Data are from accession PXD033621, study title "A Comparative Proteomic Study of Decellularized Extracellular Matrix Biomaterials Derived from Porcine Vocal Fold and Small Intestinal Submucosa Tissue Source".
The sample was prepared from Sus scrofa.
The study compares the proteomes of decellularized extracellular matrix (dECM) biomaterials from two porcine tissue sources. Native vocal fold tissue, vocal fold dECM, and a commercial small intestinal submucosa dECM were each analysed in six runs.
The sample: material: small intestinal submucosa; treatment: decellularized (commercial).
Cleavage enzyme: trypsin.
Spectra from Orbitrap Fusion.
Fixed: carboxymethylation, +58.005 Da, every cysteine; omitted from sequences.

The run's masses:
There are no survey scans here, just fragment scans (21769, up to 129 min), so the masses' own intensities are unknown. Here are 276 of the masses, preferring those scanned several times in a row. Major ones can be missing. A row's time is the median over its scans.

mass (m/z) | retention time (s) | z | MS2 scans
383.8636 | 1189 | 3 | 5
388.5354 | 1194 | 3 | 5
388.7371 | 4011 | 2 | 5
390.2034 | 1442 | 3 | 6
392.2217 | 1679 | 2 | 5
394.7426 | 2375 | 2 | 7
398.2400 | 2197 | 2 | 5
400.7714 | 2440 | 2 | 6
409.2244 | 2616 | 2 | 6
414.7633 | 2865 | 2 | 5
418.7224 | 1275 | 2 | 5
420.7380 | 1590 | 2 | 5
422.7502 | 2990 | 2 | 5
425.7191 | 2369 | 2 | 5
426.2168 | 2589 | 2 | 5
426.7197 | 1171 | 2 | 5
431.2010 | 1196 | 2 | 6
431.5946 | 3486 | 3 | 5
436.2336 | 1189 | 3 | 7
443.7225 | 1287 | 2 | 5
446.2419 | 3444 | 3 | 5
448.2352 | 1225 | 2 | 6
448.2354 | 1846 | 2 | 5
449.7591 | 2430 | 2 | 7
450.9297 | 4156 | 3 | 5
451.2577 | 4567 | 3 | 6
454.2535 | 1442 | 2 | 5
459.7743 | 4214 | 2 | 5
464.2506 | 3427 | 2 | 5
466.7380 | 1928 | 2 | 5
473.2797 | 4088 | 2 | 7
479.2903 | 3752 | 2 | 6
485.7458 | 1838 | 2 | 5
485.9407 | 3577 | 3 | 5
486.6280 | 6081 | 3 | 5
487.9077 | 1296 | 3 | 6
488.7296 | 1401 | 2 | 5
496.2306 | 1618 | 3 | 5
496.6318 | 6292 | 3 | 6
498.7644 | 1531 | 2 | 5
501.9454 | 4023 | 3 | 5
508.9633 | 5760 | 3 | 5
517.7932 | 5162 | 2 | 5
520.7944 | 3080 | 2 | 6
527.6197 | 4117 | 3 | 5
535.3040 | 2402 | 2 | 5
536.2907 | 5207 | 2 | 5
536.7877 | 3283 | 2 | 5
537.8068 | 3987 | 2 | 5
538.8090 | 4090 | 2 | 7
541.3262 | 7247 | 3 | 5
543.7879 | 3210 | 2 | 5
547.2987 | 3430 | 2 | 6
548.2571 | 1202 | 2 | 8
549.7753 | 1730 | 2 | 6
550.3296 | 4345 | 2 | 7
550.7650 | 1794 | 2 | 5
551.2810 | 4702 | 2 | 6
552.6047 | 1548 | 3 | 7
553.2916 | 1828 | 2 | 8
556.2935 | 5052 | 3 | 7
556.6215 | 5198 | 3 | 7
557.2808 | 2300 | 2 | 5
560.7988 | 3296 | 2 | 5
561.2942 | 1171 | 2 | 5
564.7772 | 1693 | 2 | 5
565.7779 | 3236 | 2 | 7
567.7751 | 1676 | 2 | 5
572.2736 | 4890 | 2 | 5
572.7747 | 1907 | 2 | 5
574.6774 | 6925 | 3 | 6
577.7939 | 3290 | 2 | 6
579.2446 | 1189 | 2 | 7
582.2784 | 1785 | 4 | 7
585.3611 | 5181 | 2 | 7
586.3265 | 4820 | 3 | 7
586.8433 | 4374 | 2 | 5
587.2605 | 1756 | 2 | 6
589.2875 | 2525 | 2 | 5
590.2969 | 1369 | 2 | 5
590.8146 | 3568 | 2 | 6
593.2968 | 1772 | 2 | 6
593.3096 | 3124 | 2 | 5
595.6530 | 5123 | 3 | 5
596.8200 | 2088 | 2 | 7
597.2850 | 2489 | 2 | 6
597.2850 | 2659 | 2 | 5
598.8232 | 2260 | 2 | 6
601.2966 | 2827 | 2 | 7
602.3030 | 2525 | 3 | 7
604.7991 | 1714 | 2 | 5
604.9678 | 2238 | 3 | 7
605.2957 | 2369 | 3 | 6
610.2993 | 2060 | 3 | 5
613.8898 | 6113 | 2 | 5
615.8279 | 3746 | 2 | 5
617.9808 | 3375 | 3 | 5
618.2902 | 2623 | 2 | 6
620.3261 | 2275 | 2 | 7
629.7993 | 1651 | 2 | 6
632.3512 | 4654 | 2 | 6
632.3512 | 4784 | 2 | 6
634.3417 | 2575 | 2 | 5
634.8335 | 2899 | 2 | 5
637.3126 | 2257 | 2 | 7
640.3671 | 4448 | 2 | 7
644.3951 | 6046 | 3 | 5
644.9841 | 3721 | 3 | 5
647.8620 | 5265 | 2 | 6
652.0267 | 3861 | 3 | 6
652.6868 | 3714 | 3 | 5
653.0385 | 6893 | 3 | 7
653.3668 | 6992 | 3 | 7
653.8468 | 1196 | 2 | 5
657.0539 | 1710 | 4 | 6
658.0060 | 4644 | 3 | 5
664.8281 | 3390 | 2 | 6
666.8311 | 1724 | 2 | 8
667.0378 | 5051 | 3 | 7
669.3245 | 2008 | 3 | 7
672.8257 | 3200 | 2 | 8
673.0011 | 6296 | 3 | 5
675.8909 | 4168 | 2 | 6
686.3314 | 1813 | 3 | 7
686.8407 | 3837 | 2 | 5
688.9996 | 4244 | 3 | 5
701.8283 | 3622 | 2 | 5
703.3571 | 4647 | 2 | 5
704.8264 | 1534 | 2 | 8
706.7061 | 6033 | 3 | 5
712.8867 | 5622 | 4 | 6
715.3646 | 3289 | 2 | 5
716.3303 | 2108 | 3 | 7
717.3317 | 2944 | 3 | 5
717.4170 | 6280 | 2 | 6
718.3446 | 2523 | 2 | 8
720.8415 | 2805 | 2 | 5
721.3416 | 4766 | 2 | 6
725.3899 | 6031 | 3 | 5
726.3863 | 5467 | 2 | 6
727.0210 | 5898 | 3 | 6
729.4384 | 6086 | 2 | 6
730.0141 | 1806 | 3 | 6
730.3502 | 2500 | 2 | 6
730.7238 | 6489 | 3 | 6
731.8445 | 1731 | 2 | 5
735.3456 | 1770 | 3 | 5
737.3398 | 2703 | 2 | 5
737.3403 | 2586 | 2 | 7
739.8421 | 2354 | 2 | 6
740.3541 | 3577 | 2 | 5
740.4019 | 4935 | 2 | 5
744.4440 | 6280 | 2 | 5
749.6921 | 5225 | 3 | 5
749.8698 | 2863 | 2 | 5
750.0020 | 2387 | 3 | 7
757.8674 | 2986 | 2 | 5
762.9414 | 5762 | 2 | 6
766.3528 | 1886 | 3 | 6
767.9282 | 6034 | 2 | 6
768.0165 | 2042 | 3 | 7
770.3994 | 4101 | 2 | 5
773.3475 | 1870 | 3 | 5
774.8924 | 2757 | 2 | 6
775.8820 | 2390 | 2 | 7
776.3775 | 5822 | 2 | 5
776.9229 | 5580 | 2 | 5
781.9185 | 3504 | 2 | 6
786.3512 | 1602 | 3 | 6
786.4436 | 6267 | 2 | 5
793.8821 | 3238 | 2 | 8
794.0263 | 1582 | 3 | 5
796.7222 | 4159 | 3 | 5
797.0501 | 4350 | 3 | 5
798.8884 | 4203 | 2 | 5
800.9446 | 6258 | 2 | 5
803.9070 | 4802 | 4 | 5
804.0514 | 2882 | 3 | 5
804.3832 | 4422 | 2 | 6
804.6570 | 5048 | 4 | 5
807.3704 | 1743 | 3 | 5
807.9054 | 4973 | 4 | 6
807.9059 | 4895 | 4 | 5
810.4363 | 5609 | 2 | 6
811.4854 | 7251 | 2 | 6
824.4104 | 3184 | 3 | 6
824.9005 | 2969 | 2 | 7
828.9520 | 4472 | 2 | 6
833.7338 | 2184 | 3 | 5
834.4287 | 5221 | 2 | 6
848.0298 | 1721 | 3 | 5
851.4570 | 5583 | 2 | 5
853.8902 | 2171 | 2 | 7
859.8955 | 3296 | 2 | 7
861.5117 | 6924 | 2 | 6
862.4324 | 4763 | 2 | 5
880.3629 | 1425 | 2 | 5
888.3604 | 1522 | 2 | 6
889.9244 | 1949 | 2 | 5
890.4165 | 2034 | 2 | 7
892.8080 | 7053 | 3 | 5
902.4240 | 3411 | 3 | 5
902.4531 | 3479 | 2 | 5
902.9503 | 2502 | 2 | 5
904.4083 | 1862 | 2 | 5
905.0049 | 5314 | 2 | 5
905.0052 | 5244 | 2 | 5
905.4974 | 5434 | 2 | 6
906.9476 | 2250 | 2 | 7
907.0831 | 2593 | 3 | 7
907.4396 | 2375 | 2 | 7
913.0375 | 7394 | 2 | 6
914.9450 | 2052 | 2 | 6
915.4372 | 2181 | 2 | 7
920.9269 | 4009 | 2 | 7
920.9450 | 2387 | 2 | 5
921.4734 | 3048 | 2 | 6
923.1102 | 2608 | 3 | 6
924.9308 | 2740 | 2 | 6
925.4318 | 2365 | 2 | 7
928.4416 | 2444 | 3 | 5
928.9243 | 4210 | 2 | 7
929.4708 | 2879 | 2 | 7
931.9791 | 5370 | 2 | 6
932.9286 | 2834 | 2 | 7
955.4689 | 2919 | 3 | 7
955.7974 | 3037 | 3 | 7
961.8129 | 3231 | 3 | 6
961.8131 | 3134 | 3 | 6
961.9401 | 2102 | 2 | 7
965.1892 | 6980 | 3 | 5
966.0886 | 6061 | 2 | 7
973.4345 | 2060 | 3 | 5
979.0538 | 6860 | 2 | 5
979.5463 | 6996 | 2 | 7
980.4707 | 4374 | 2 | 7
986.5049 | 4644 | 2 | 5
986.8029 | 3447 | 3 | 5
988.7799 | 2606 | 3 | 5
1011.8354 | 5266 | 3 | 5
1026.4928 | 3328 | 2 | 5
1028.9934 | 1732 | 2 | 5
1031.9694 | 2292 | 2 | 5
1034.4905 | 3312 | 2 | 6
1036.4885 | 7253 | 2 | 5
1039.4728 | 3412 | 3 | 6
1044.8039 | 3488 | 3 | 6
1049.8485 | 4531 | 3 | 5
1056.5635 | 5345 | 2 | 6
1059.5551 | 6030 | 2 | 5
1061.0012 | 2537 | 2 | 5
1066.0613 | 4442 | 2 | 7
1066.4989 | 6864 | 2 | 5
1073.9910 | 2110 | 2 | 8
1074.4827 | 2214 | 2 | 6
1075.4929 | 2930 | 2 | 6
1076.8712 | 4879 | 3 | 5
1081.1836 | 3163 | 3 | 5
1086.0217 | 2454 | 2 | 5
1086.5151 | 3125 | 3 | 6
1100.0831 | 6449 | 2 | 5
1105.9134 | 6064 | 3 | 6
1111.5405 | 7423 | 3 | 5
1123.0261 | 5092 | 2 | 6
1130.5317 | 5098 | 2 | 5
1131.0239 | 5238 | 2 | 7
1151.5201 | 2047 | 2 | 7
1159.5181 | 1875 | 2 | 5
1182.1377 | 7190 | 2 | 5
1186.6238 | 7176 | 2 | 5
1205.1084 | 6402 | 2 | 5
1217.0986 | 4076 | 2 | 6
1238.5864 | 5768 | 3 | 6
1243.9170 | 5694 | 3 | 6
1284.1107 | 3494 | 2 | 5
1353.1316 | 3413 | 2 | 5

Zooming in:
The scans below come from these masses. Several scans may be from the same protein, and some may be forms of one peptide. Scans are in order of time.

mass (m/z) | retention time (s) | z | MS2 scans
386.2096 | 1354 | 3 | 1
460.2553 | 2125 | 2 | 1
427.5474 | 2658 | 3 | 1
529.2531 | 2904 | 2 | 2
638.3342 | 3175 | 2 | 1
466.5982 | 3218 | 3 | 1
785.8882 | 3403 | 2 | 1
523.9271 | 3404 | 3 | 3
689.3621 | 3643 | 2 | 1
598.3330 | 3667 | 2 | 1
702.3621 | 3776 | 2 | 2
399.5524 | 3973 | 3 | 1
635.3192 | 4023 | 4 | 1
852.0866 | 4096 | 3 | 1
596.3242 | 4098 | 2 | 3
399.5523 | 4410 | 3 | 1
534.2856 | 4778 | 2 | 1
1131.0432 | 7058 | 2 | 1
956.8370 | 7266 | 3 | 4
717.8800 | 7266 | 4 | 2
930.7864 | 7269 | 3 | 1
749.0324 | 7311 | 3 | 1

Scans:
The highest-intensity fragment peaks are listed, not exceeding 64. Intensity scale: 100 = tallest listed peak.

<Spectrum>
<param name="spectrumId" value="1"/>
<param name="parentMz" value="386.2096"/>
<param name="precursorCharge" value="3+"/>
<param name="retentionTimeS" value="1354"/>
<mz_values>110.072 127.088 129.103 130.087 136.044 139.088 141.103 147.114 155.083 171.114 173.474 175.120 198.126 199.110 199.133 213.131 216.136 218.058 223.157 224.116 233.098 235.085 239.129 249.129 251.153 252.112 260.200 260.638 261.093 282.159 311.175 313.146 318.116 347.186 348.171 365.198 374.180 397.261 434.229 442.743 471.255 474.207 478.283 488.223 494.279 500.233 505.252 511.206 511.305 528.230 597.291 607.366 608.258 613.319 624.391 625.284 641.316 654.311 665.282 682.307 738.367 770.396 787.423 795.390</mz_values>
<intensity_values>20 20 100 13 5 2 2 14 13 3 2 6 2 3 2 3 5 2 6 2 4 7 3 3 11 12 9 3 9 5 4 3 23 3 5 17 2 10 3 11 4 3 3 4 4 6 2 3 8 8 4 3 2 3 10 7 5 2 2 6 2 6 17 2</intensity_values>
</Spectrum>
Candidate sequences:
#1 SKGPM[Dioxidation]LNHLK (very likely)
From: Collagen alpha-5(VI) chain (COL6A5, A0A8D1H7U8)
Matched peaks: 147.11 y1+, 260.20 y2+, 397.26 y3+, 199.13 y3++, 511.31 y4+, 624.39 y5+, 787.42 y6+, 442.74 y7++, 471.26 y8++, 216.14 b2+, 129.10 y1-H2O+, 130.09 y1-NH3+, 494.28 y4-NH3+, 607.37 y5-NH3+, 770.40 y6-NH3+, 434.23 y7-NH3++, 198.13 b2-H2O+, 199.11 b2-NH3+, 318.12 internal GPM[Dioxidation], 365.20 internal LNH, 374.18 internal PM[Dioxidation]L, 478.28 internal LNHL, 488.22 internal PM[Dioxidation]LN, 528.23 internal M[Dioxidation]LNH, 625.28 internal PM[Dioxidation]LNH, 738.37 internal PM[Dioxidation]LNHL, 110.07 imm H

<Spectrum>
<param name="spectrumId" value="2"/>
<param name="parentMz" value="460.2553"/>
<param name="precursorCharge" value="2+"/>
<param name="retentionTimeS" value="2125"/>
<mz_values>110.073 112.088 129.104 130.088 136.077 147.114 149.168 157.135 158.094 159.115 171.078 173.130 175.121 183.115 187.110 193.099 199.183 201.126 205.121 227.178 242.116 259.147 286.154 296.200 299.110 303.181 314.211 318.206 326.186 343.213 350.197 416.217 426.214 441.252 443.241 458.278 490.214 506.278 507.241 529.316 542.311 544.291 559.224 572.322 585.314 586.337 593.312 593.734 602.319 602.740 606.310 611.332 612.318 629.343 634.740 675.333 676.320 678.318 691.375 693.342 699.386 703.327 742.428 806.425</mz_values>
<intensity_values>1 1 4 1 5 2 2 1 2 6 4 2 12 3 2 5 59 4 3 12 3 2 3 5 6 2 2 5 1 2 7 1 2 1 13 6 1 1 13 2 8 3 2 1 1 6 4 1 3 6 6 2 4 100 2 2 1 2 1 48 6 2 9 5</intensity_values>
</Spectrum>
Candidate sequences:
#1 IISVGM[Oxidation]QR (near certain)
From: Collagen alpha-5(VI) chain (COL6A5, A0A8D1H7U8)
Matched peaks: 175.12 y1+, 303.18 y2+, 507.24 y4+, 606.31 y5+, 693.34 y6+, 806.43 y7+, 227.18 b2+, 314.21 b3+, 158.09 y1-NH3+, 286.15 y2-NH3+, 443.24 y4-CH4SO+, 490.21 y4-NH3+, 542.31 y5-CH4SO+, 629.34 y6-CH4SO+, 675.33 y6-H2O+, 676.32 y6-NH3+, 742.43 y7-CH4SO+, 296.20 b3-H2O+, 199.18 a2+, 159.12 internal SV-CO, 173.13 internal IS-CO, 183.12 internal IS-H2O, 187.11 internal SV, 201.13 internal IS, 112.09 imm R-NH3

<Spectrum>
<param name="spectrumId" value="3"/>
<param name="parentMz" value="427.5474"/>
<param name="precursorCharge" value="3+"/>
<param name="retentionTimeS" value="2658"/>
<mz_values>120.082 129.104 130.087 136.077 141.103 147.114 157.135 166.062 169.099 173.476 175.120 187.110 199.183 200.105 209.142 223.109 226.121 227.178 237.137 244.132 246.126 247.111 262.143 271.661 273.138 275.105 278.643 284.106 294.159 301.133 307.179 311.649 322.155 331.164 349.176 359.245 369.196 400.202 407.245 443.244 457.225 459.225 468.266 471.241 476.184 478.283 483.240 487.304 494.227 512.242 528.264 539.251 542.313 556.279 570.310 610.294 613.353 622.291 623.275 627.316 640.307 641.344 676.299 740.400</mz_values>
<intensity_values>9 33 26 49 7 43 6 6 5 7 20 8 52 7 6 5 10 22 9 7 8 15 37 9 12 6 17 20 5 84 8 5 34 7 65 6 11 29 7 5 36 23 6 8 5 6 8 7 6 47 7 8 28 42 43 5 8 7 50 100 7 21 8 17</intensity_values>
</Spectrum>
Candidate sequences:
#1 YHVGLAQYSDK (near certain)
From: Collagen alpha-5(VI) chain (COL6A5, A0A8D1H7U8)
Matched peaks: 147.11 y1+, 262.14 y2+, 349.18 y3+, 512.24 y4+, 301.13 b2+, 400.20 b3+, 457.23 b4+, 570.31 b5+, 641.34 b6+, 129.10 y1-H2O+, 130.09 y1-NH3+, 244.13 y2-H2O+, 331.16 y3-H2O+, 494.23 y4-H2O+, 622.29 y5-H2O+, 623.28 y5-NH3+, 311.65 y5-H2O++, 273.14 a2+, 542.31 a5+, 613.35 a6+, 200.11 internal AQ, 209.14 internal HV-CO, 237.14 internal HV, 294.16 internal HVG, 407.25 internal HVGL, 136.08 imm Y

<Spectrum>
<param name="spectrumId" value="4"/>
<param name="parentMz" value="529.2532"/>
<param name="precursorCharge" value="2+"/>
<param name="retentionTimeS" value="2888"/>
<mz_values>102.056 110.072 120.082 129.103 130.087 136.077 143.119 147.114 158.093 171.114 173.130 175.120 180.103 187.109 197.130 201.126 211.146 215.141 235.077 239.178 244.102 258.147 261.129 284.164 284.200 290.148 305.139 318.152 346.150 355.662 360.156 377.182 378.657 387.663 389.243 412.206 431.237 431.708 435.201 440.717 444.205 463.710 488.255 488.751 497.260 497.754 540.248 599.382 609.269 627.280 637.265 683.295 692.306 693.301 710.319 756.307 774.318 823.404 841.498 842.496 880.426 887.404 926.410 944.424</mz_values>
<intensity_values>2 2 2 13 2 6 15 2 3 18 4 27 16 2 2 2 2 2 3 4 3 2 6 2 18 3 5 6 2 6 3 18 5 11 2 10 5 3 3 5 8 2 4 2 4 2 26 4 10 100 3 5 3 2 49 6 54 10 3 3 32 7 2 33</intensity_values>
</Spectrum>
Candidate sequences:
#1 LGLM[Oxidation]SYSDR (near certain)
From: Collagen alpha-5(VI) chain (COL6A5, A0A8D1H7U8)
Matched peaks: 175.12 y1+, 290.15 y2+, 377.18 y3+, 540.25 y4+, 627.28 y5+, 774.32 y6+, 387.66 y6++, 887.40 y7+, 444.21 y7++, 944.42 y8+, 171.11 b2+, 284.20 b3+, 431.24 b4+, 158.09 y1-NH3+, 360.16 y3-NH3+, 609.27 y5-H2O+, 305.14 y5-H2O++, 710.32 y6-CH4SO+, 756.31 y6-H2O+, 355.66 y6-CH4SO++, 378.66 y6-H2O++, 823.40 y7-CH4SO+, 412.21 y7-CH4SO++, 435.20 y7-H2O++, 880.43 y8-CH4SO+, 926.41 y8-H2O+, 463.71 y8-H2O++, 143.12 a2+, 497.26 prec-CH4SO++, 235.08 internal M[Oxidation]S, 261.13 internal LM[Oxidation], 318.15 internal GLM[Oxidation], 136.08 imm Y

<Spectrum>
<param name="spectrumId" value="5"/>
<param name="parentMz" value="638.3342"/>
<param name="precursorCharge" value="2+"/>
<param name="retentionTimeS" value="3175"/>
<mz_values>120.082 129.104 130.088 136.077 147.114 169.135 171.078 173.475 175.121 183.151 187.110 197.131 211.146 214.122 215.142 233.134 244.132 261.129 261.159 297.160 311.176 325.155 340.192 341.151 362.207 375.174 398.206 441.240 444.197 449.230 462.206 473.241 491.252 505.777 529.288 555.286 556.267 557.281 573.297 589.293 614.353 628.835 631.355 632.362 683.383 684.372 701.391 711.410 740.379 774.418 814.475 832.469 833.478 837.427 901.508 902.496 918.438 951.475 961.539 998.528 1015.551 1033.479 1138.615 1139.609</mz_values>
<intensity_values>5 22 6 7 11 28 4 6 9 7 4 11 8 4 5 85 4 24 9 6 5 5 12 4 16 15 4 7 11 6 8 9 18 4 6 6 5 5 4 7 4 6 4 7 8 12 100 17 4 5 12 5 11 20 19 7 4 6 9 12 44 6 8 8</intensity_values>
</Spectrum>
Candidate sequences:
#1 M[Oxidation]INSLPIETNK (near certain)
From: a variant or close relative of Collagen alpha-5(VI) chain (COL6A5, A0A8D1H7U8)
Matched peaks: 147.11 y1+, 261.16 y2+, 362.21 y3+, 491.25 y4+, 701.39 y6+, 814.48 y7+, 901.51 y8+, 1015.55 y9+, 261.13 b2+, 375.17 b3+, 462.21 b4+, 129.10 y1-H2O+, 130.09 y1-NH3+, 244.13 y2-NH3+, 473.24 y4-H2O+, 683.38 y6-H2O+, 998.53 y9-NH3+, 197.13 b2-CH4SO+, 311.18 b3-CH4SO+, 398.21 b4-CH4SO+, 444.20 b4-H2O+, 557.28 b5-H2O+, 233.13 a2+, 183.15 internal LP-CO, 211.15 internal LP, 340.19 internal PIE, 441.24 internal PIET, 555.29 internal PIETN

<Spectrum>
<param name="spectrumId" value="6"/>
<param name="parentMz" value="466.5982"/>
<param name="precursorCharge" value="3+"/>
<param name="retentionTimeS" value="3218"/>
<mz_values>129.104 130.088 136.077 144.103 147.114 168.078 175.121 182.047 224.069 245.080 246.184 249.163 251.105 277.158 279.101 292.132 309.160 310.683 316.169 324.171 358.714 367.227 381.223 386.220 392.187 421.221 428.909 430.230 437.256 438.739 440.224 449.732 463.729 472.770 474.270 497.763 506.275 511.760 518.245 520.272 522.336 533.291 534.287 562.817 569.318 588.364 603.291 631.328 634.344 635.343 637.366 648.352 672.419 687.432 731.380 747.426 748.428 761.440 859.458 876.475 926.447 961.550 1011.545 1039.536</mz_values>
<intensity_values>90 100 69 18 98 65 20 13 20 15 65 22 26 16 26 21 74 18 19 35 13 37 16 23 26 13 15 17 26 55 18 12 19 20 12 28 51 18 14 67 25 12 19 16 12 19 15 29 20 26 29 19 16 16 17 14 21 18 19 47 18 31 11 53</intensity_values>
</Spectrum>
Candidate sequences: no peptide assigned

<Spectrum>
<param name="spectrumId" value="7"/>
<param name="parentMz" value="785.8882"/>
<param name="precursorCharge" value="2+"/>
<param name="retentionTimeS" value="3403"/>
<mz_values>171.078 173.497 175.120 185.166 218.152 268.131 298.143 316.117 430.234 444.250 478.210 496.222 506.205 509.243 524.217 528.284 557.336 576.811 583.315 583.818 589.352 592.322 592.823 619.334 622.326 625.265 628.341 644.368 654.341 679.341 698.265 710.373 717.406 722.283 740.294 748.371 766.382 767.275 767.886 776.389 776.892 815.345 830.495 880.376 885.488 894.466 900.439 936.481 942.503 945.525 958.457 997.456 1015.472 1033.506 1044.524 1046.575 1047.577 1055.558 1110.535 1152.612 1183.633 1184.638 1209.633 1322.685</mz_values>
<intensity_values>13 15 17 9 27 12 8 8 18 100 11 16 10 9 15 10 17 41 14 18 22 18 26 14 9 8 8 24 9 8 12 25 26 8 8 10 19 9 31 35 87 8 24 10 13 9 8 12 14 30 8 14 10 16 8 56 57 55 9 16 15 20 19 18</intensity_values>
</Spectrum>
Candidate sequences:
#1 EGEAHTDIQGPFLR at M+1 (near certain)
From: Collagen alpha-5(VI) chain (COL6A5, A0A8D1H7U8)
Matched peaks: 175.12 y1+, 589.35 y5+, 717.41 y6+, 830.50 y7+, 945.53 y8+, 1046.58 y9+, 1183.63 y10+, 592.32 y10++, 316.12 b3+, 524.22 b5+, 625.27 b6+, 740.29 b7+, 583.32 y10-H2O++, 506.21 b5-H2O+, 722.28 b7-H2O+, 496.22 a5+, 776.39 prec-H2O++, 583.82 y10-H2O++ 13C, 592.82 y10++ 13C, 776.89 prec-H2O++ 13C, 1047.58 y9+ 13C, 1184.64 y10+ 13C

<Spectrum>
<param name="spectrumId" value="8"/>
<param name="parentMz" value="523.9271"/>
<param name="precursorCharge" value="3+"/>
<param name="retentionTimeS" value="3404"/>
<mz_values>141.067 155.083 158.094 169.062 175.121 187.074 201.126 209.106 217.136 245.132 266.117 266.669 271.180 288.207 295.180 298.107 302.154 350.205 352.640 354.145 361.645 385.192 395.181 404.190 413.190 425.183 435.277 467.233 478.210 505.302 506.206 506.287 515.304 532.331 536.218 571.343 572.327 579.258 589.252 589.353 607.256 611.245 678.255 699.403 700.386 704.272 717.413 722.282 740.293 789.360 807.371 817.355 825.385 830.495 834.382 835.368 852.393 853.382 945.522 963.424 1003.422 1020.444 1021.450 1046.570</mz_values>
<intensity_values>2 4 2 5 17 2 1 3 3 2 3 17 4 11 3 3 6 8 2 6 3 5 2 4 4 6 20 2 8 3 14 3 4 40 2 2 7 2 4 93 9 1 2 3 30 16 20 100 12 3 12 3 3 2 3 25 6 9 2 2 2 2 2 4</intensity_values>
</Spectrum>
Candidate sequences:
#1 EGEAHTDIQGPFLR (near certain)
From: Collagen alpha-5(VI) chain (COL6A5, A0A8D1H7U8)
Matched peaks: 175.12 y1+, 288.21 y2+, 435.28 y3+, 532.33 y4+, 266.67 y4++, 589.35 y5+, 295.18 y5++, 717.41 y6+, 830.50 y7+, 945.52 y8+, 1046.57 y9+, 187.07 b2+, 740.29 b7+, 853.38 b8+, 158.09 y1-NH3+, 271.18 y2-NH3+, 515.30 y4-NH3+, 572.33 y5-NH3+, 700.39 y6-NH3+, 169.06 b2-H2O+, 298.11 b3-H2O+, 506.21 b5-H2O+, 607.26 b6-H2O+, 722.28 b7-H2O+, 361.65 b7-H2O++, 835.37 b8-H2O+, 963.42 b9-H2O+, 1020.44 b10-H2O+, 825.39 a8+, 155.08 internal GP, 209.11 internal AH, 217.14 internal PF-CO, 245.13 internal PF, 302.15 internal GPF, 354.15 internal HTD, 425.18 internal AHTD, 467.23 internal HTDI, 1021.45 b10-H2O+ 13C

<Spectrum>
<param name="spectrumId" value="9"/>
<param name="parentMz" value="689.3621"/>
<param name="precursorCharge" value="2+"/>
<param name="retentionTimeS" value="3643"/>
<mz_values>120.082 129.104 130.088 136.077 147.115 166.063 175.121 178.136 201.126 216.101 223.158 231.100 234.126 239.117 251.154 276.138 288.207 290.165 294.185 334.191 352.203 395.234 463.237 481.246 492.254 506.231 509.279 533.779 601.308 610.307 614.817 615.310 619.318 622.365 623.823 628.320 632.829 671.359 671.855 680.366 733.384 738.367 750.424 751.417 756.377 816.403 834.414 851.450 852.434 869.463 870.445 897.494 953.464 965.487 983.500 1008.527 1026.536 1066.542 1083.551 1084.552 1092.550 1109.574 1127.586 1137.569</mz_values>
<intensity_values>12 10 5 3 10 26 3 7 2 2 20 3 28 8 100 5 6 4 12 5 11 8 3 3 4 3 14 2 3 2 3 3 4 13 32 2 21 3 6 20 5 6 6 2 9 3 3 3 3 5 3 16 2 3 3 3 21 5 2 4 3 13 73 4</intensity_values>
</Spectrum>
Candidate sequences:
#1 LHTEFQLNTFK (near certain)
From: Collagen alpha-5(VI) chain (COL6A5, A0A8D1H7U8)
Matched peaks: 147.12 y1+, 294.19 y2+, 395.23 y3+, 509.28 y4+, 622.37 y5+, 750.42 y6+, 897.49 y7+, 1026.54 y8+, 1127.59 y9+, 632.83 y10++, 251.15 b2+, 352.20 b3+, 481.25 b4+, 628.32 b5+, 756.38 b6+, 869.46 b7+, 983.50 b8+, 492.25 b8++, 1084.55 b9+, 129.10 y1-H2O+, 130.09 y1-NH3+, 1008.53 y8-H2O+, 1109.57 y9-H2O+, 623.82 y10-H2O++, 334.19 b3-H2O+, 463.24 b4-H2O+, 610.31 b5-H2O+, 738.37 b6-H2O+, 851.45 b7-H2O+, 852.43 b7-NH3+, 1066.54 b9-H2O+, 533.78 b9-H2O++, 223.16 a2+, 680.37 prec-H2O++, 216.10 internal NT, 231.10 internal TE, 239.12 internal HT, 276.14 internal FQ, 506.23 internal TEFQ, 120.08 imm F

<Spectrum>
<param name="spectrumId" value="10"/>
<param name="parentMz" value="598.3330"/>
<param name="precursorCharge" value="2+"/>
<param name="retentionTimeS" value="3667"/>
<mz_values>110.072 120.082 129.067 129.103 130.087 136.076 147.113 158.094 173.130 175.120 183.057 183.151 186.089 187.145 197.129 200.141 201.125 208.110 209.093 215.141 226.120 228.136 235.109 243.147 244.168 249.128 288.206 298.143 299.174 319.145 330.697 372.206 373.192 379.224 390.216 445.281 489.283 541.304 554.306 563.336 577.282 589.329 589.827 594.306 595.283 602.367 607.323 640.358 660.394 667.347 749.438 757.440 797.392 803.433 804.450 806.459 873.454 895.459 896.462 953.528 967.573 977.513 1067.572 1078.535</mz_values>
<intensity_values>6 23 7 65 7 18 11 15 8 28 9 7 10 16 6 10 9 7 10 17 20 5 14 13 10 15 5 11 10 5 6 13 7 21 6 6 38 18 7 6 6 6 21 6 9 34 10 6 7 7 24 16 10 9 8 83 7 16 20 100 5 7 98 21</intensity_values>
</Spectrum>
Candidate sequences:
#1 KNFGFLGGSLR (near certain)
From: Collagen alpha-5(VI) chain (COL6A5, A0A8D1H7U8)
Matched peaks: 175.12 y1+, 288.21 y2+, 489.28 y5+, 602.37 y6+, 749.44 y7+, 806.46 y8+, 953.53 y9+, 1067.57 y10+, 243.15 b2+, 390.22 b3+, 594.31 b5+, 158.09 y1-NH3+, 226.12 b2-NH3+, 372.21 b3-H2O+, 373.19 b3-NH3+, 577.28 b5-NH3+, 803.43 b8-H2O+, 589.33 prec-H2O++, 589.83 prec-NH3++, 173.13 internal SL-CO, 201.13 internal SL, 228.14 internal LGG, 319.15 internal NFG, 120.08 imm F

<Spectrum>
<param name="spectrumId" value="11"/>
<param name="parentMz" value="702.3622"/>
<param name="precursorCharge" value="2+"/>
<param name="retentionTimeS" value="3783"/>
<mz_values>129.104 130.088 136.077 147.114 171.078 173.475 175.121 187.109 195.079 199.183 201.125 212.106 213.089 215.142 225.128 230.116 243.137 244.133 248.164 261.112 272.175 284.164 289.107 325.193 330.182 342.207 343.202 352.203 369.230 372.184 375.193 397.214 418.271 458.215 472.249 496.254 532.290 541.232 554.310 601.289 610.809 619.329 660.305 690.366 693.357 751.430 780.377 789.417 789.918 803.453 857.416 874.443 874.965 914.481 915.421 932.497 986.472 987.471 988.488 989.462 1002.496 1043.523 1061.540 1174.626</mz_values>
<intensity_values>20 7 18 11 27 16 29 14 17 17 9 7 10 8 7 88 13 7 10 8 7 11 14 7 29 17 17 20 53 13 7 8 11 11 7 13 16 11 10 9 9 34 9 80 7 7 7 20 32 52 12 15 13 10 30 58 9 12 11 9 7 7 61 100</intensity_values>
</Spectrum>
Candidate sequences:
#1 TQLEEIASYPPR (near certain)
From: a variant or close relative of Collagen alpha-5(VI) chain (COL6A5, A0A8D1H7U8)
Matched peaks: 175.12 y1+, 272.18 y2+, 369.23 y3+, 532.29 y4+, 619.33 y5+, 690.37 y6+, 803.45 y7+, 932.50 y8+, 1061.54 y9+, 1174.63 y10+, 230.12 b2+, 343.20 b3+, 472.25 b4+, 601.29 b5+, 352.20 y3-NH3+, 914.48 y8-H2O+, 1043.52 y9-H2O+, 212.11 b2-H2O+, 213.09 b2-NH3+, 325.19 b3-H2O+, 693.36 prec-H2O++, 215.14 internal LE-CO, 225.13 internal LE-H2O, 243.14 internal LE, 372.18 internal LEE, 136.08 imm Y

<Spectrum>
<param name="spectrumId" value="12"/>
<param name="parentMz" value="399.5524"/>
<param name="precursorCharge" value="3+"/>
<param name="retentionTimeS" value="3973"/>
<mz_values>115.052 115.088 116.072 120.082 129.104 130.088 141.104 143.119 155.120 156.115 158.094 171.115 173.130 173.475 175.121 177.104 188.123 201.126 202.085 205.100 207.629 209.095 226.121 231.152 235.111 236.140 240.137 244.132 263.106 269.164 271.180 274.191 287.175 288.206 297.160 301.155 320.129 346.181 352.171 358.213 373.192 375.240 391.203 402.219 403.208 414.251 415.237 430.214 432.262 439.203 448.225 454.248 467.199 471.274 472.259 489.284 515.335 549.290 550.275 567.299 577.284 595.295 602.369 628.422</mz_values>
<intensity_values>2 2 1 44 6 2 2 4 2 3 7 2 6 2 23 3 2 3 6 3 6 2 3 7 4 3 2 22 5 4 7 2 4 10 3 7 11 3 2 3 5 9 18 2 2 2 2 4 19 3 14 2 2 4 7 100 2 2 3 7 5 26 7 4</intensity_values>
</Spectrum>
Against scan 10, the neutral mass is about 0.98 Da heavier. The peaks in common include scan 10's y1+, y2+, y5+ and y6+. Moved by the same mass: that scan's b2+ to 244.13, b3+ to 391.20, b5+ to 595.30.
Candidate sequences:
#1 KN[Deamidated]FGFLGGSLR (near certain)
From: Collagen alpha-5(VI) chain (COL6A5, A0A8D1H7U8)
Matched peaks: 175.12 y1+, 288.21 y2+, 375.24 y3+, 188.12 y3++, 432.26 y4+, 489.28 y5+, 602.37 y6+, 244.13 b2+, 391.20 b3+, 448.23 b4+, 595.30 b5+, 158.09 y1-NH3+, 271.18 y2-NH3+, 358.21 y3-NH3+, 414.25 y4-H2O+, 415.24 y4-NH3+, 207.63 y4-H2O++, 471.27 y5-H2O+, 472.26 y5-NH3+, 236.14 y5-H2O++, 226.12 b2-H2O+, 373.19 b3-H2O+, 430.21 b4-H2O+, 577.28 b5-H2O+, 346.18 b6-NH3++, 567.30 a5+, 115.05 internal GG, 143.12 internal LG-CO, 171.12 internal LG, 173.13 internal SL-CO, 177.10 internal FG-CO, 201.13 internal SL, 202.09 internal GGS, 205.10 internal FG, 235.11 internal N[Deamidated]F-CO, 263.11 internal N[Deamidated]F, 320.13 internal N[Deamidated]FG, 352.17 internal FGF, 467.20 internal N[Deamidated]FGF, 120.08 imm F

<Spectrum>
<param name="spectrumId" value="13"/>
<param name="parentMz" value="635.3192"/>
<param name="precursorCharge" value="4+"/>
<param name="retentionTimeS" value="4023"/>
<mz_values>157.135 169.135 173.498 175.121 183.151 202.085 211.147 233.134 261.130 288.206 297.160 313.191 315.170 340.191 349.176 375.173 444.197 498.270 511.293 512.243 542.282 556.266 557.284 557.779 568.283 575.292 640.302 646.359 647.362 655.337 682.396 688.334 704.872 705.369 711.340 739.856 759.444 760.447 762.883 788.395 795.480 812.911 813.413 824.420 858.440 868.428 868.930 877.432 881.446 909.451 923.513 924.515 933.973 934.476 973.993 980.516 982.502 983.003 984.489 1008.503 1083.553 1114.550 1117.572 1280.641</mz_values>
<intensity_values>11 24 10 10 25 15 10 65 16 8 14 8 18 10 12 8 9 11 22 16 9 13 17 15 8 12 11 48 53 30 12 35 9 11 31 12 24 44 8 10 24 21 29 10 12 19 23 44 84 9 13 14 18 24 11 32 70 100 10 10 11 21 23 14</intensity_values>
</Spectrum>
Candidate sequences:
#1 M[Oxidation]INSLPIETDKYHVGLAQYSDK (near certain)
From: Collagen alpha-5(VI) chain (COL6A5, A0A8D1H7U8)
Matched peaks: 349.18 y3+, 512.24 y4+, 640.30 y5+, 711.34 y6+, 824.42 y7+, 881.45 y8+, 980.52 y9+, 1117.57 y10+, 1280.64 y11+, 704.87 y12++, 812.91 y14++, 877.43 y15++, 933.97 y16++, 982.50 y17++, 655.34 y17+++, 261.13 b2+, 375.17 b3+, 575.29 b5+, 868.43 y15-H2O++, 973.99 y17-NH3++, 444.20 b4-H2O+, 511.29 b5-CH4SO+, 557.28 b5-H2O+, 233.13 a2+, 183.15 internal LP-CO, 202.09 internal NS, 211.15 internal LP, 297.16 internal INS-H2O, 313.19 internal LAQ, 315.17 internal INS, 340.19 internal PIE, 556.27 internal PIETD, 705.37 y12++ 13C, 813.41 y14++ 13C, 868.93 y15-H2O++ 13C, 934.48 y16++ 13C, 983.00 y17++ 13C

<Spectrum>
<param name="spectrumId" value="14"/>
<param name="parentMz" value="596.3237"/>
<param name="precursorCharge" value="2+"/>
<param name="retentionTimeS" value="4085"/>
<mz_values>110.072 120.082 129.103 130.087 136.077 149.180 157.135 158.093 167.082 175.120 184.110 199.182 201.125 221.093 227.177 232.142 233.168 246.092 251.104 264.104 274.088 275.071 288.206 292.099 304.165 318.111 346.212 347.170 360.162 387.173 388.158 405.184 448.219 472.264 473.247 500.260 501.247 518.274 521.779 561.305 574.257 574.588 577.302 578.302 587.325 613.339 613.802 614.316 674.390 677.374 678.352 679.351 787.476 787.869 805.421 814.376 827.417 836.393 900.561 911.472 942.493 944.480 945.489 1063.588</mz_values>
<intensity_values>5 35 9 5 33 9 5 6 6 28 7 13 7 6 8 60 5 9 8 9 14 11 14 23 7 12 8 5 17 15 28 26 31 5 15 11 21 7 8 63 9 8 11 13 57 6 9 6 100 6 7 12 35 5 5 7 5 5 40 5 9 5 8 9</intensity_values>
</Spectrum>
Candidate sequences:
#1 QM[Dioxidation]LIIITDGR (very likely)
From: a variant or close relative of Collagen alpha-5(VI) chain (COL6A5, A0A8D1H7U8)
Matched peaks: 175.12 y1+, 232.14 y2+, 347.17 y3+, 448.22 y4+, 561.31 y5+, 674.39 y6+, 787.48 y7+, 900.56 y8+, 1063.59 y9+, 292.10 b2+, 405.18 b3+, 518.27 b4+, 158.09 y1-NH3+, 274.09 b2-H2O+, 275.07 b2-NH3+, 387.17 b3-H2O+, 388.16 b3-NH3+, 500.26 b4-H2O+, 501.25 b4-NH3+, 613.34 b5-H2O+, 264.10 a2+, 587.33 prec-H2O++, 199.18 internal LI-CO, 227.18 internal LI

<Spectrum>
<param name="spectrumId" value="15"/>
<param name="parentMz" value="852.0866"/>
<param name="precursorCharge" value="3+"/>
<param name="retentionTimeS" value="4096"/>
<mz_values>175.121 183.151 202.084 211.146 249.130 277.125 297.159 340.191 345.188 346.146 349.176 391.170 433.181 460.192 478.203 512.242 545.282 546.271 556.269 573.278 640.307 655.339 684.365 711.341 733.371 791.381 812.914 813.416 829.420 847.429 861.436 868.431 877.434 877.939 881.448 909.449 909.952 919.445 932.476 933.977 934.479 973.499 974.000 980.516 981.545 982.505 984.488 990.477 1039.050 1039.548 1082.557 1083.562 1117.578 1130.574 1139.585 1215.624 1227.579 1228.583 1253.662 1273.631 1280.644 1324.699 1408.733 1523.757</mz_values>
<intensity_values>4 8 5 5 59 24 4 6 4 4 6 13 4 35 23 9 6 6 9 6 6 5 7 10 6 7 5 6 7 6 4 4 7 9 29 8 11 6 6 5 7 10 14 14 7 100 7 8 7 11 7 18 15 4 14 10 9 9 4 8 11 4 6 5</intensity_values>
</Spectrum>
Against scan 13, this peptide measures about 15.99 Da heavier. Recurring here: scan 13's y8+, y9+, y10+, y11+, y14++, y15++, y16++ and y17++. Shifted by that mass: that scan's b2+ to 277.13, b3+ to 391.17.
Candidate sequences:
#1 M[Dioxidation]INSLPIETDKYHVGLAQYSDK (very likely)
From: Collagen alpha-5(VI) chain (COL6A5, A0A8D1H7U8)
Matched peaks: 349.18 y3+, 512.24 y4+, 640.31 y5+, 711.34 y6+, 881.45 y8+, 980.52 y9+, 1117.58 y10+, 1280.64 y11+, 1408.73 y12+, 1523.76 y13+, 812.91 y14++, 877.43 y15++, 933.98 y16++, 982.51 y17++, 1039.05 y18++, 1082.56 y19++, 1139.59 y20++, 277.13 b2+, 391.17 b3+, 478.20 b4+, 868.43 y15-H2O++, 973.50 y17-H2O++, 974.00 y17-NH3++, 1130.57 y20-H2O++, 460.19 b4-H2O+, 573.28 b5-H2O+, 249.13 a2+, 183.15 internal LP-CO, 202.08 internal NS, 211.15 internal LP, 340.19 internal PIE, 556.27 internal PIETD, 684.37 internal PIETDK, 813.42 y14++ 13C, 877.94 y15++ 13C, 934.48 y16++ 13C, 1039.55 y18++ 13C

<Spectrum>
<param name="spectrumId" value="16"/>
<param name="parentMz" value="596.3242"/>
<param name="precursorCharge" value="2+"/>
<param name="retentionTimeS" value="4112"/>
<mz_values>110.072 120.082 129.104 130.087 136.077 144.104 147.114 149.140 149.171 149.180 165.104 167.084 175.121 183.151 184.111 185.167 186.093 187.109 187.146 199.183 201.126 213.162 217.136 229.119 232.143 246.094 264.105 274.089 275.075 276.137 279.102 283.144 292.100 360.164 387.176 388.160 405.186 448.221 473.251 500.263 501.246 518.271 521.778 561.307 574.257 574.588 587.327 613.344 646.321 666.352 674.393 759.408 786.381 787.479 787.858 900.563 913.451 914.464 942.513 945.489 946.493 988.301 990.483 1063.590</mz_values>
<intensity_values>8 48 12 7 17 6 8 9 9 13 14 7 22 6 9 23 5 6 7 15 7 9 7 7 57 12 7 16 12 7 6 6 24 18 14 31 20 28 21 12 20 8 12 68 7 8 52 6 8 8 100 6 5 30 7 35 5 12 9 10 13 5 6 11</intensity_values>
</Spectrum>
Same precursor as scan 14 and at about the same time. Shared peaks include that scan's y1+, y2+, y4+, y5+, y6+, y7+, y8+ and y9+.
Candidate sequences:
#1 QM[Dioxidation]LIIITDGR (very likely)
From: a variant or close relative of Collagen alpha-5(VI) chain (COL6A5, A0A8D1H7U8)
Matched peaks: 175.12 y1+, 232.14 y2+, 448.22 y4+, 561.31 y5+, 674.39 y6+, 787.48 y7+, 900.56 y8+, 1063.59 y9+, 292.10 b2+, 405.19 b3+, 518.27 b4+, 274.09 b2-H2O+, 275.08 b2-NH3+, 387.18 b3-H2O+, 388.16 b3-NH3+, 500.26 b4-H2O+, 501.25 b4-NH3+, 613.34 b5-H2O+, 942.51 b8-H2O+, 264.11 a2+, 587.33 prec-H2O++

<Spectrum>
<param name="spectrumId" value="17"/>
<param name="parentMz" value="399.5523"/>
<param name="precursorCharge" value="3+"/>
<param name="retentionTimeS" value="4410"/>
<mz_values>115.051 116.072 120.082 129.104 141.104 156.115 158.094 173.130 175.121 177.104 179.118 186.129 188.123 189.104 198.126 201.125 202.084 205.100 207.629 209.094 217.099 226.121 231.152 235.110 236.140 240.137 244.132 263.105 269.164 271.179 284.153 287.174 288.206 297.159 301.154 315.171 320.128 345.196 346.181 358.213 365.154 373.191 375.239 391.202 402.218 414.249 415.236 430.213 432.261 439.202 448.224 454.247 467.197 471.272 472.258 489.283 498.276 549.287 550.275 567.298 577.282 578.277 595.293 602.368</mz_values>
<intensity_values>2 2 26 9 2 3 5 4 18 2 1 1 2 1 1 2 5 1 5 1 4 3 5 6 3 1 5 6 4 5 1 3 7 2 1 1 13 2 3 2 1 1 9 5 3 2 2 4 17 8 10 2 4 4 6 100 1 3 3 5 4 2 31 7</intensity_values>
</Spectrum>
The same precursor as scan 12, but 7 min later. Recurring here: scan 12's b5+, y1+, y2+, y3+, y3++, y4+, y5+ and y6+.
Candidate sequences:
#1 KN[Deamidated]FGFLGGSLR (near certain)
From: Collagen alpha-5(VI) chain (COL6A5, A0A8D1H7U8)
Matched peaks: 175.12 y1+, 288.21 y2+, 375.24 y3+, 188.12 y3++, 432.26 y4+, 489.28 y5+, 602.37 y6+, 244.13 b2+, 391.20 b3+, 448.22 b4+, 595.29 b5+, 158.09 y1-NH3+, 271.18 y2-NH3+, 358.21 y3-NH3+, 179.12 y3-H2O++, 414.25 y4-H2O+, 415.24 y4-NH3+, 207.63 y4-H2O++, 471.27 y5-H2O+, 472.26 y5-NH3+, 236.14 y5-H2O++, 226.12 b2-H2O+, 373.19 b3-H2O+, 430.21 b4-H2O+, 577.28 b5-H2O+, 346.18 b6-NH3++, 567.30 a5+, 115.05 internal GG, 173.13 internal SL-CO, 177.10 internal FG-CO, 201.13 internal SL, 202.08 internal GGS, 205.10 internal FG, 235.11 internal N[Deamidated]F-CO, 263.11 internal N[Deamidated]F, 315.17 internal LGGS, 320.13 internal N[Deamidated]FG, 467.20 internal N[Deamidated]FGF, 120.08 imm F

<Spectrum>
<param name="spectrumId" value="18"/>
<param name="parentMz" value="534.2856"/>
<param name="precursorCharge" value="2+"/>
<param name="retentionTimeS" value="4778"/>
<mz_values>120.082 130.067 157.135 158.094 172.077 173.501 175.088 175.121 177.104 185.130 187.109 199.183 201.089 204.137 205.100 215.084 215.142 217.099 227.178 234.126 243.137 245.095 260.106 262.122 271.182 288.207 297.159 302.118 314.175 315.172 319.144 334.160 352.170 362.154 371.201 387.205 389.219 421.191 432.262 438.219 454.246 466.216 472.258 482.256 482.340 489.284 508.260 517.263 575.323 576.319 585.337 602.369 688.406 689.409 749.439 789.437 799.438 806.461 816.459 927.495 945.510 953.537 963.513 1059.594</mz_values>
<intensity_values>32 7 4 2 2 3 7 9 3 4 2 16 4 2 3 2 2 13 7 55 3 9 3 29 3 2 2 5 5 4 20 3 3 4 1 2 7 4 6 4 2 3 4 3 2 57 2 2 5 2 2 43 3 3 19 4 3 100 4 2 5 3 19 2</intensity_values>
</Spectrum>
Against scan 10, this peptide measures about 128.09 Da lighter. Shared peaks include scan 10's y1+, y2+, y5+, y6+, y7+, y8+ and y9+. Moved by the same mass: scan 10's b3+ to 262.12 (b2+ here), b5+ to 466.22 (b4+ here).
Candidate sequences:
#1 NFGFLGGSLR (near certain)
From: Collagen alpha-5(VI) chain (COL6A5, A0A8D1H7U8)
Matched peaks: 175.12 y1+, 288.21 y2+, 432.26 y4+, 489.28 y5+, 602.37 y6+, 749.44 y7+, 806.46 y8+, 953.54 y9+, 262.12 b2+, 319.14 b3+, 466.22 b4+, 158.09 y1-NH3+, 271.18 y2-NH3+, 472.26 y5-NH3+, 585.34 y6-NH3+, 789.44 y8-NH3+, 245.10 b2-NH3+, 302.12 b3-NH3+, 234.13 a2+, 438.22 a4+, 177.10 internal FG-CO, 205.10 internal FG, 315.17 internal LGGS, 352.17 internal FGF, 120.08 imm F

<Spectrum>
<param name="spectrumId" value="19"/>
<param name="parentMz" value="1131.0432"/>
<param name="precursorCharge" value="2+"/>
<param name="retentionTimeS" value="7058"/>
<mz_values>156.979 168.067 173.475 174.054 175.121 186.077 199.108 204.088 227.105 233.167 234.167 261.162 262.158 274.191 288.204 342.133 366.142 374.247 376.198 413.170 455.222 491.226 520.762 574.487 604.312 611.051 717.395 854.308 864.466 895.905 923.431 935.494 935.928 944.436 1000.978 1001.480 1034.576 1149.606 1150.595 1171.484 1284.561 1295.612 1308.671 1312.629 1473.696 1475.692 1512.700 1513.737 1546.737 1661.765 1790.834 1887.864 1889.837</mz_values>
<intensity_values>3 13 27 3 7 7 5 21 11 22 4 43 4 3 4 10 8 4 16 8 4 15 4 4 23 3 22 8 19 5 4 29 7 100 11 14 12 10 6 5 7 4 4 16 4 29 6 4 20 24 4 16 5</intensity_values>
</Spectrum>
Candidate sequences:
#1 IFLPEDAYM[Dioxidation]DVAFLLDNSR (very likely)
From: a variant or close relative of Collagen alpha-5(VI) chain (COL6A5, A0A8D1H7U8)
Matched peaks: 175.12 y1+, 376.20 y3+, 491.23 y4+, 604.31 y5+, 717.40 y6+, 864.47 y7+, 935.49 y8+, 1034.58 y9+, 1149.61 y10+, 1312.63 y11+, 1475.69 y12+, 1546.74 y13+, 1661.77 y14+, 895.91 y15++, 1887.86 y16+, 944.44 y16++, 1000.98 y17++, 261.16 b2+, 374.25 b3+, 1295.61 y11-NH3+, 935.93 y16-NH3++, 233.17 a2+, 199.11 internal PE-CO, 227.11 internal PE, 342.13 internal PED, 413.17 internal PEDA, 1001.48 y17++ 13C

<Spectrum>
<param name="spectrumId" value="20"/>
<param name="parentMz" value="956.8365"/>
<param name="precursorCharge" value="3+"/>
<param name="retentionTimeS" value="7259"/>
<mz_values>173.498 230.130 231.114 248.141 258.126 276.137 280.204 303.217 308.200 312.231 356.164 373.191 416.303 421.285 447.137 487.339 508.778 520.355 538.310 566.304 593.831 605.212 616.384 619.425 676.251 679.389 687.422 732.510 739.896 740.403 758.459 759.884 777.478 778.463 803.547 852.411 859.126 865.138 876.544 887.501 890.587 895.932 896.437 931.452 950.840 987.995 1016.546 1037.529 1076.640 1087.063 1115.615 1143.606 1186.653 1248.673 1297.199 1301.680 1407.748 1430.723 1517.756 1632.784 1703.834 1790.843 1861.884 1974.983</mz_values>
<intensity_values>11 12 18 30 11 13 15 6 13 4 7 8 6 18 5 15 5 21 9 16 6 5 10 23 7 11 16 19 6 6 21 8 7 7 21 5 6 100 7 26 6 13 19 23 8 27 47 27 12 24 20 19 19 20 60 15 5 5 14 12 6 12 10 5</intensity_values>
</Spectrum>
Candidate sequences:
#1 QFPPILVVLASADSEDAVEEAAEALRK (near certain)
From: Collagen alpha-5(VI) chain (COL6A5, A0A8D1H7U8)
Matched peaks: 303.22 y2+, 416.30 y3+, 487.34 y4+, 616.38 y5+, 687.42 y6+, 758.46 y7+, 887.50 y8+, 1016.55 y9+, 508.78 y9++, 1115.62 y10+, 1186.65 y11+, 593.83 y11++, 1301.68 y12+, 1430.72 y13+, 1517.76 y14+, 1632.78 y15+, 1703.83 y16+, 852.41 y16++, 1790.84 y17+, 895.93 y17++, 1861.88 y18+, 931.45 y18++, 1974.98 y19+, 988.00 y19++, 1037.53 y20++, 1087.06 y21++, 1143.61 y22++, 1248.67 y24++, 1297.20 y25++, 865.14 y25+++, 276.14 b2+, 373.19 b3+, 258.13 b2-H2O+, 356.16 b3-NH3+, 566.30 b5-NH3+, 679.39 b6-NH3+, 777.48 b7-H2O+, 778.46 b7-NH3+, 876.54 b8-H2O+, 248.14 a2+, 950.84 prec-H2O+++, 308.20 internal PPI, 312.23 internal LVV, 421.29 internal PPIL, 447.14 internal DSED, 520.36 internal PPILV, 619.43 internal PPILVV, 896.44 y17++ 13C

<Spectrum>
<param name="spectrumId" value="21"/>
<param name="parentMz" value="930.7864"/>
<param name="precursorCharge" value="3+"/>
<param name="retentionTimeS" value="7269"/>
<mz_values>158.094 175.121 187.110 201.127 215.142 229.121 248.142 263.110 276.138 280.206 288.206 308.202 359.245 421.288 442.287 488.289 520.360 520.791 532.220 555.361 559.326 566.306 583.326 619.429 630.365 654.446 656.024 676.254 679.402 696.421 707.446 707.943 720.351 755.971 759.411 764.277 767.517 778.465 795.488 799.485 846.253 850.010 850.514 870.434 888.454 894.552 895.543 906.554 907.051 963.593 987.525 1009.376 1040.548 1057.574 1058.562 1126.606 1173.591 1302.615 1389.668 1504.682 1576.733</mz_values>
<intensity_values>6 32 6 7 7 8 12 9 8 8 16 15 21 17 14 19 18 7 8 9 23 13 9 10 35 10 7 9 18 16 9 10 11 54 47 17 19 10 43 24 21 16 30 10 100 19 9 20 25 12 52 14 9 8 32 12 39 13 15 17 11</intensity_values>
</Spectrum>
Candidate sequences:
#1 QYPPILVVM[Oxidation]ASADSEDAVEEAAEALR (near certain)
From: a variant or close relative of Collagen alpha-5(VI) chain (COL6A5, A0A8D1H7U8)
Matched peaks: 175.12 y1+, 288.21 y2+, 359.25 y3+, 488.29 y4+, 559.33 y5+, 630.37 y6+, 759.41 y7+, 888.45 y8+, 987.53 y9+, 1058.56 y10+, 1173.59 y11+, 1389.67 y13+, 1504.68 y14+, 158.09 y1-NH3+, 870.43 y8-H2O+, 201.13 internal VE-CO, 229.12 internal VE, 308.20 internal PPI, 421.29 internal PPIL, 520.36 internal PPILV, 619.43 internal PPILVV

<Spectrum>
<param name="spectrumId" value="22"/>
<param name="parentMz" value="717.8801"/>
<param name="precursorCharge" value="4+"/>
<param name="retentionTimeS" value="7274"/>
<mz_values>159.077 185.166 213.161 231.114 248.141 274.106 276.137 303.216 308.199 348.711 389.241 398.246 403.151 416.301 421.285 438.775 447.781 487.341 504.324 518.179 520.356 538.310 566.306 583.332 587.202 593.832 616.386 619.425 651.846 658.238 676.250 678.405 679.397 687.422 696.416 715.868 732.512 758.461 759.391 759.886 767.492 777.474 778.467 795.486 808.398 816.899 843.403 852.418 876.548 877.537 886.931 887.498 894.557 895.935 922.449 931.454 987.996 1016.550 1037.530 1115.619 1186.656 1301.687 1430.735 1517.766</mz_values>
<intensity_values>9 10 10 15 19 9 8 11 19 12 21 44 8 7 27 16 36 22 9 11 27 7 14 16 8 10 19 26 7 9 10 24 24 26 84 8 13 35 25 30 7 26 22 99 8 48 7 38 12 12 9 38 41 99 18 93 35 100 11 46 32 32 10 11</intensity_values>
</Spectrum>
Same neutral mass as scan 20, at another charge and at about the same time. Shared peaks include that scan's y12+, y13+, y14+, y16++, y17++, y18++, y19++ and y20++.
Candidate sequences:
#1 QFPPILVVLASADSEDAVEEAAEALRK (near certain)
From: Collagen alpha-5(VI) chain (COL6A5, A0A8D1H7U8)
Matched peaks: 303.22 y2+, 416.30 y3+, 487.34 y4+, 616.39 y5+, 687.42 y6+, 758.46 y7+, 887.50 y8+, 1016.55 y9+, 1115.62 y10+, 1186.66 y11+, 593.83 y11++, 1301.69 y12+, 1430.74 y13+, 715.87 y13++, 1517.77 y14+, 759.39 y14++, 816.90 y15++, 852.42 y16++, 895.94 y17++, 931.45 y18++, 988.00 y19++, 1037.53 y20++, 276.14 b2+, 583.33 b5+, 696.42 b6+, 795.49 b7+, 894.56 b8+, 886.93 y17-H2O++, 922.45 y18-H2O++, 566.31 b5-NH3+, 678.41 b6-H2O+, 777.47 b7-H2O+, 778.47 b7-NH3+, 876.55 b8-H2O+, 877.54 b8-NH3+, 248.14 a2+, 767.49 a7+, 159.08 internal AS, 185.17 internal LV-CO, 213.16 internal LV, 274.11 internal SAD, 308.20 internal PPI, 403.15 internal ADSE, 421.29 internal PPIL, 520.36 internal PPILV, 619.43 internal PPILVV, 759.89 y14++ 13C

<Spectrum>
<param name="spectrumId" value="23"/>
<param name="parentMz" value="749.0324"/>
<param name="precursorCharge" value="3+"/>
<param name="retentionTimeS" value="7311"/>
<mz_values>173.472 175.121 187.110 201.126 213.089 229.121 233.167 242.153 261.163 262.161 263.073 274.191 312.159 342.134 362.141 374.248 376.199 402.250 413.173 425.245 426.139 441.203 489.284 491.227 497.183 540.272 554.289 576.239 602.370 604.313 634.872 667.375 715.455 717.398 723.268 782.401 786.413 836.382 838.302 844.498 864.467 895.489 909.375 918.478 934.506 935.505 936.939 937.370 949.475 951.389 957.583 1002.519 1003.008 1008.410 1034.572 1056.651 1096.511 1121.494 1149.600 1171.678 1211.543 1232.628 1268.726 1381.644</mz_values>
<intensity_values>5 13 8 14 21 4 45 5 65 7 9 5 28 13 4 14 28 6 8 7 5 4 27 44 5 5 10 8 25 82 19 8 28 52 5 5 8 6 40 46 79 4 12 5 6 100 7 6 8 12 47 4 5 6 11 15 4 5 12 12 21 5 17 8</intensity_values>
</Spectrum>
Against scan 19, this peptide measures about 16.00 Da lighter. Recurring here: that scan's y3+, y4+, y5+, y6+, y7+, y8+, y9+ and y10+.
Candidate sequences:
#1 IFLPEDAYM[Oxidation]DVAFLLDNSR (near certain)
From: a variant or close relative of Collagen alpha-5(VI) chain (COL6A5, A0A8D1H7U8)
Matched peaks: 175.12 y1+, 376.20 y3+, 491.23 y4+, 604.31 y5+, 717.40 y6+, 864.47 y7+, 935.51 y8+, 1034.57 y9+, 1149.60 y10+, 261.16 b2+, 374.25 b3+, 786.41 b7+, 949.48 b8+, 1096.51 b9+, 1211.54 b10+, 1381.64 b12+, 918.48 y8-NH3+, 233.17 a2+, 201.13 internal LD-CO, 229.12 internal LD, 263.07 internal M[Oxidation]D, 342.13 internal PED, 362.14 internal M[Oxidation]DV, 413.17 internal PEDA, 426.14 internal YM[Oxidation]D, 576.24 internal PEDAY, 723.27 internal PEDAYM[Oxidation]

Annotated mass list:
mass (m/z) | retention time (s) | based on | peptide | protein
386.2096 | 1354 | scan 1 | SKGPM[Dioxidation]LNHLK | COL6A5
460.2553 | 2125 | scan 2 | IISVGM[Oxidation]QR | COL6A5
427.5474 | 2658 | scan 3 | YHVGLAQYSDK | COL6A5
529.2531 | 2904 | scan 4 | LGLM[Oxidation]SYSDR | COL6A5
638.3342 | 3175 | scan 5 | M[Oxidation]INSLPIETNK | a variant or close relative of COL6A5
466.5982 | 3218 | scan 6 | unassigned | -
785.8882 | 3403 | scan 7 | EGEAHTDIQGPFLR at M+1 | COL6A5
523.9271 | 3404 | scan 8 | EGEAHTDIQGPFLR | COL6A5
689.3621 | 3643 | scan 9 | LHTEFQLNTFK | COL6A5
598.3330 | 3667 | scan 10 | KNFGFLGGSLR | COL6A5
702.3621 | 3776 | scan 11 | TQLEEIASYPPR | a variant or close relative of COL6A5
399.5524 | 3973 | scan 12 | KN[Deamidated]FGFLGGSLR | COL6A5
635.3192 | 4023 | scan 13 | M[Oxidation]INSLPIETDKYHVGLAQYSDK | COL6A5
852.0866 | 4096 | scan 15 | M[Dioxidation]INSLPIETDKYHVGLAQYSDK | COL6A5
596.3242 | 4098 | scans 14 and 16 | QM[Dioxidation]LIIITDGR | a variant or close relative of COL6A5
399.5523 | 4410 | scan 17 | KN[Deamidated]FGFLGGSLR | COL6A5
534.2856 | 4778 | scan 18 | NFGFLGGSLR | COL6A5
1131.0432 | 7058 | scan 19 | IFLPEDAYM[Dioxidation]DVAFLLDNSR | a variant or close relative of COL6A5
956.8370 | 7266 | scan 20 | QFPPILVVLASADSEDAVEEAAEALRK | COL6A5
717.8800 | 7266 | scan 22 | QFPPILVVLASADSEDAVEEAAEALRK | COL6A5
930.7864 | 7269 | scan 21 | QYPPILVVM[Oxidation]ASADSEDAVEEAAEALR | a variant or close relative of COL6A5
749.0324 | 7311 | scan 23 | IFLPEDAYM[Oxidation]DVAFLLDNSR | a variant or close relative of COL6A5

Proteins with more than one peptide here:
- Scans 1, 2, 3, 4, 5, 7, 8, 9, 10, 11, 12, 13, 14, 15, 16, 17, 18, 19, 20, 21, 22 and 23: 15 peptides of Collagen alpha-5(VI) chain (COL6A5, A0A8D1H7U8) or of its close relatives.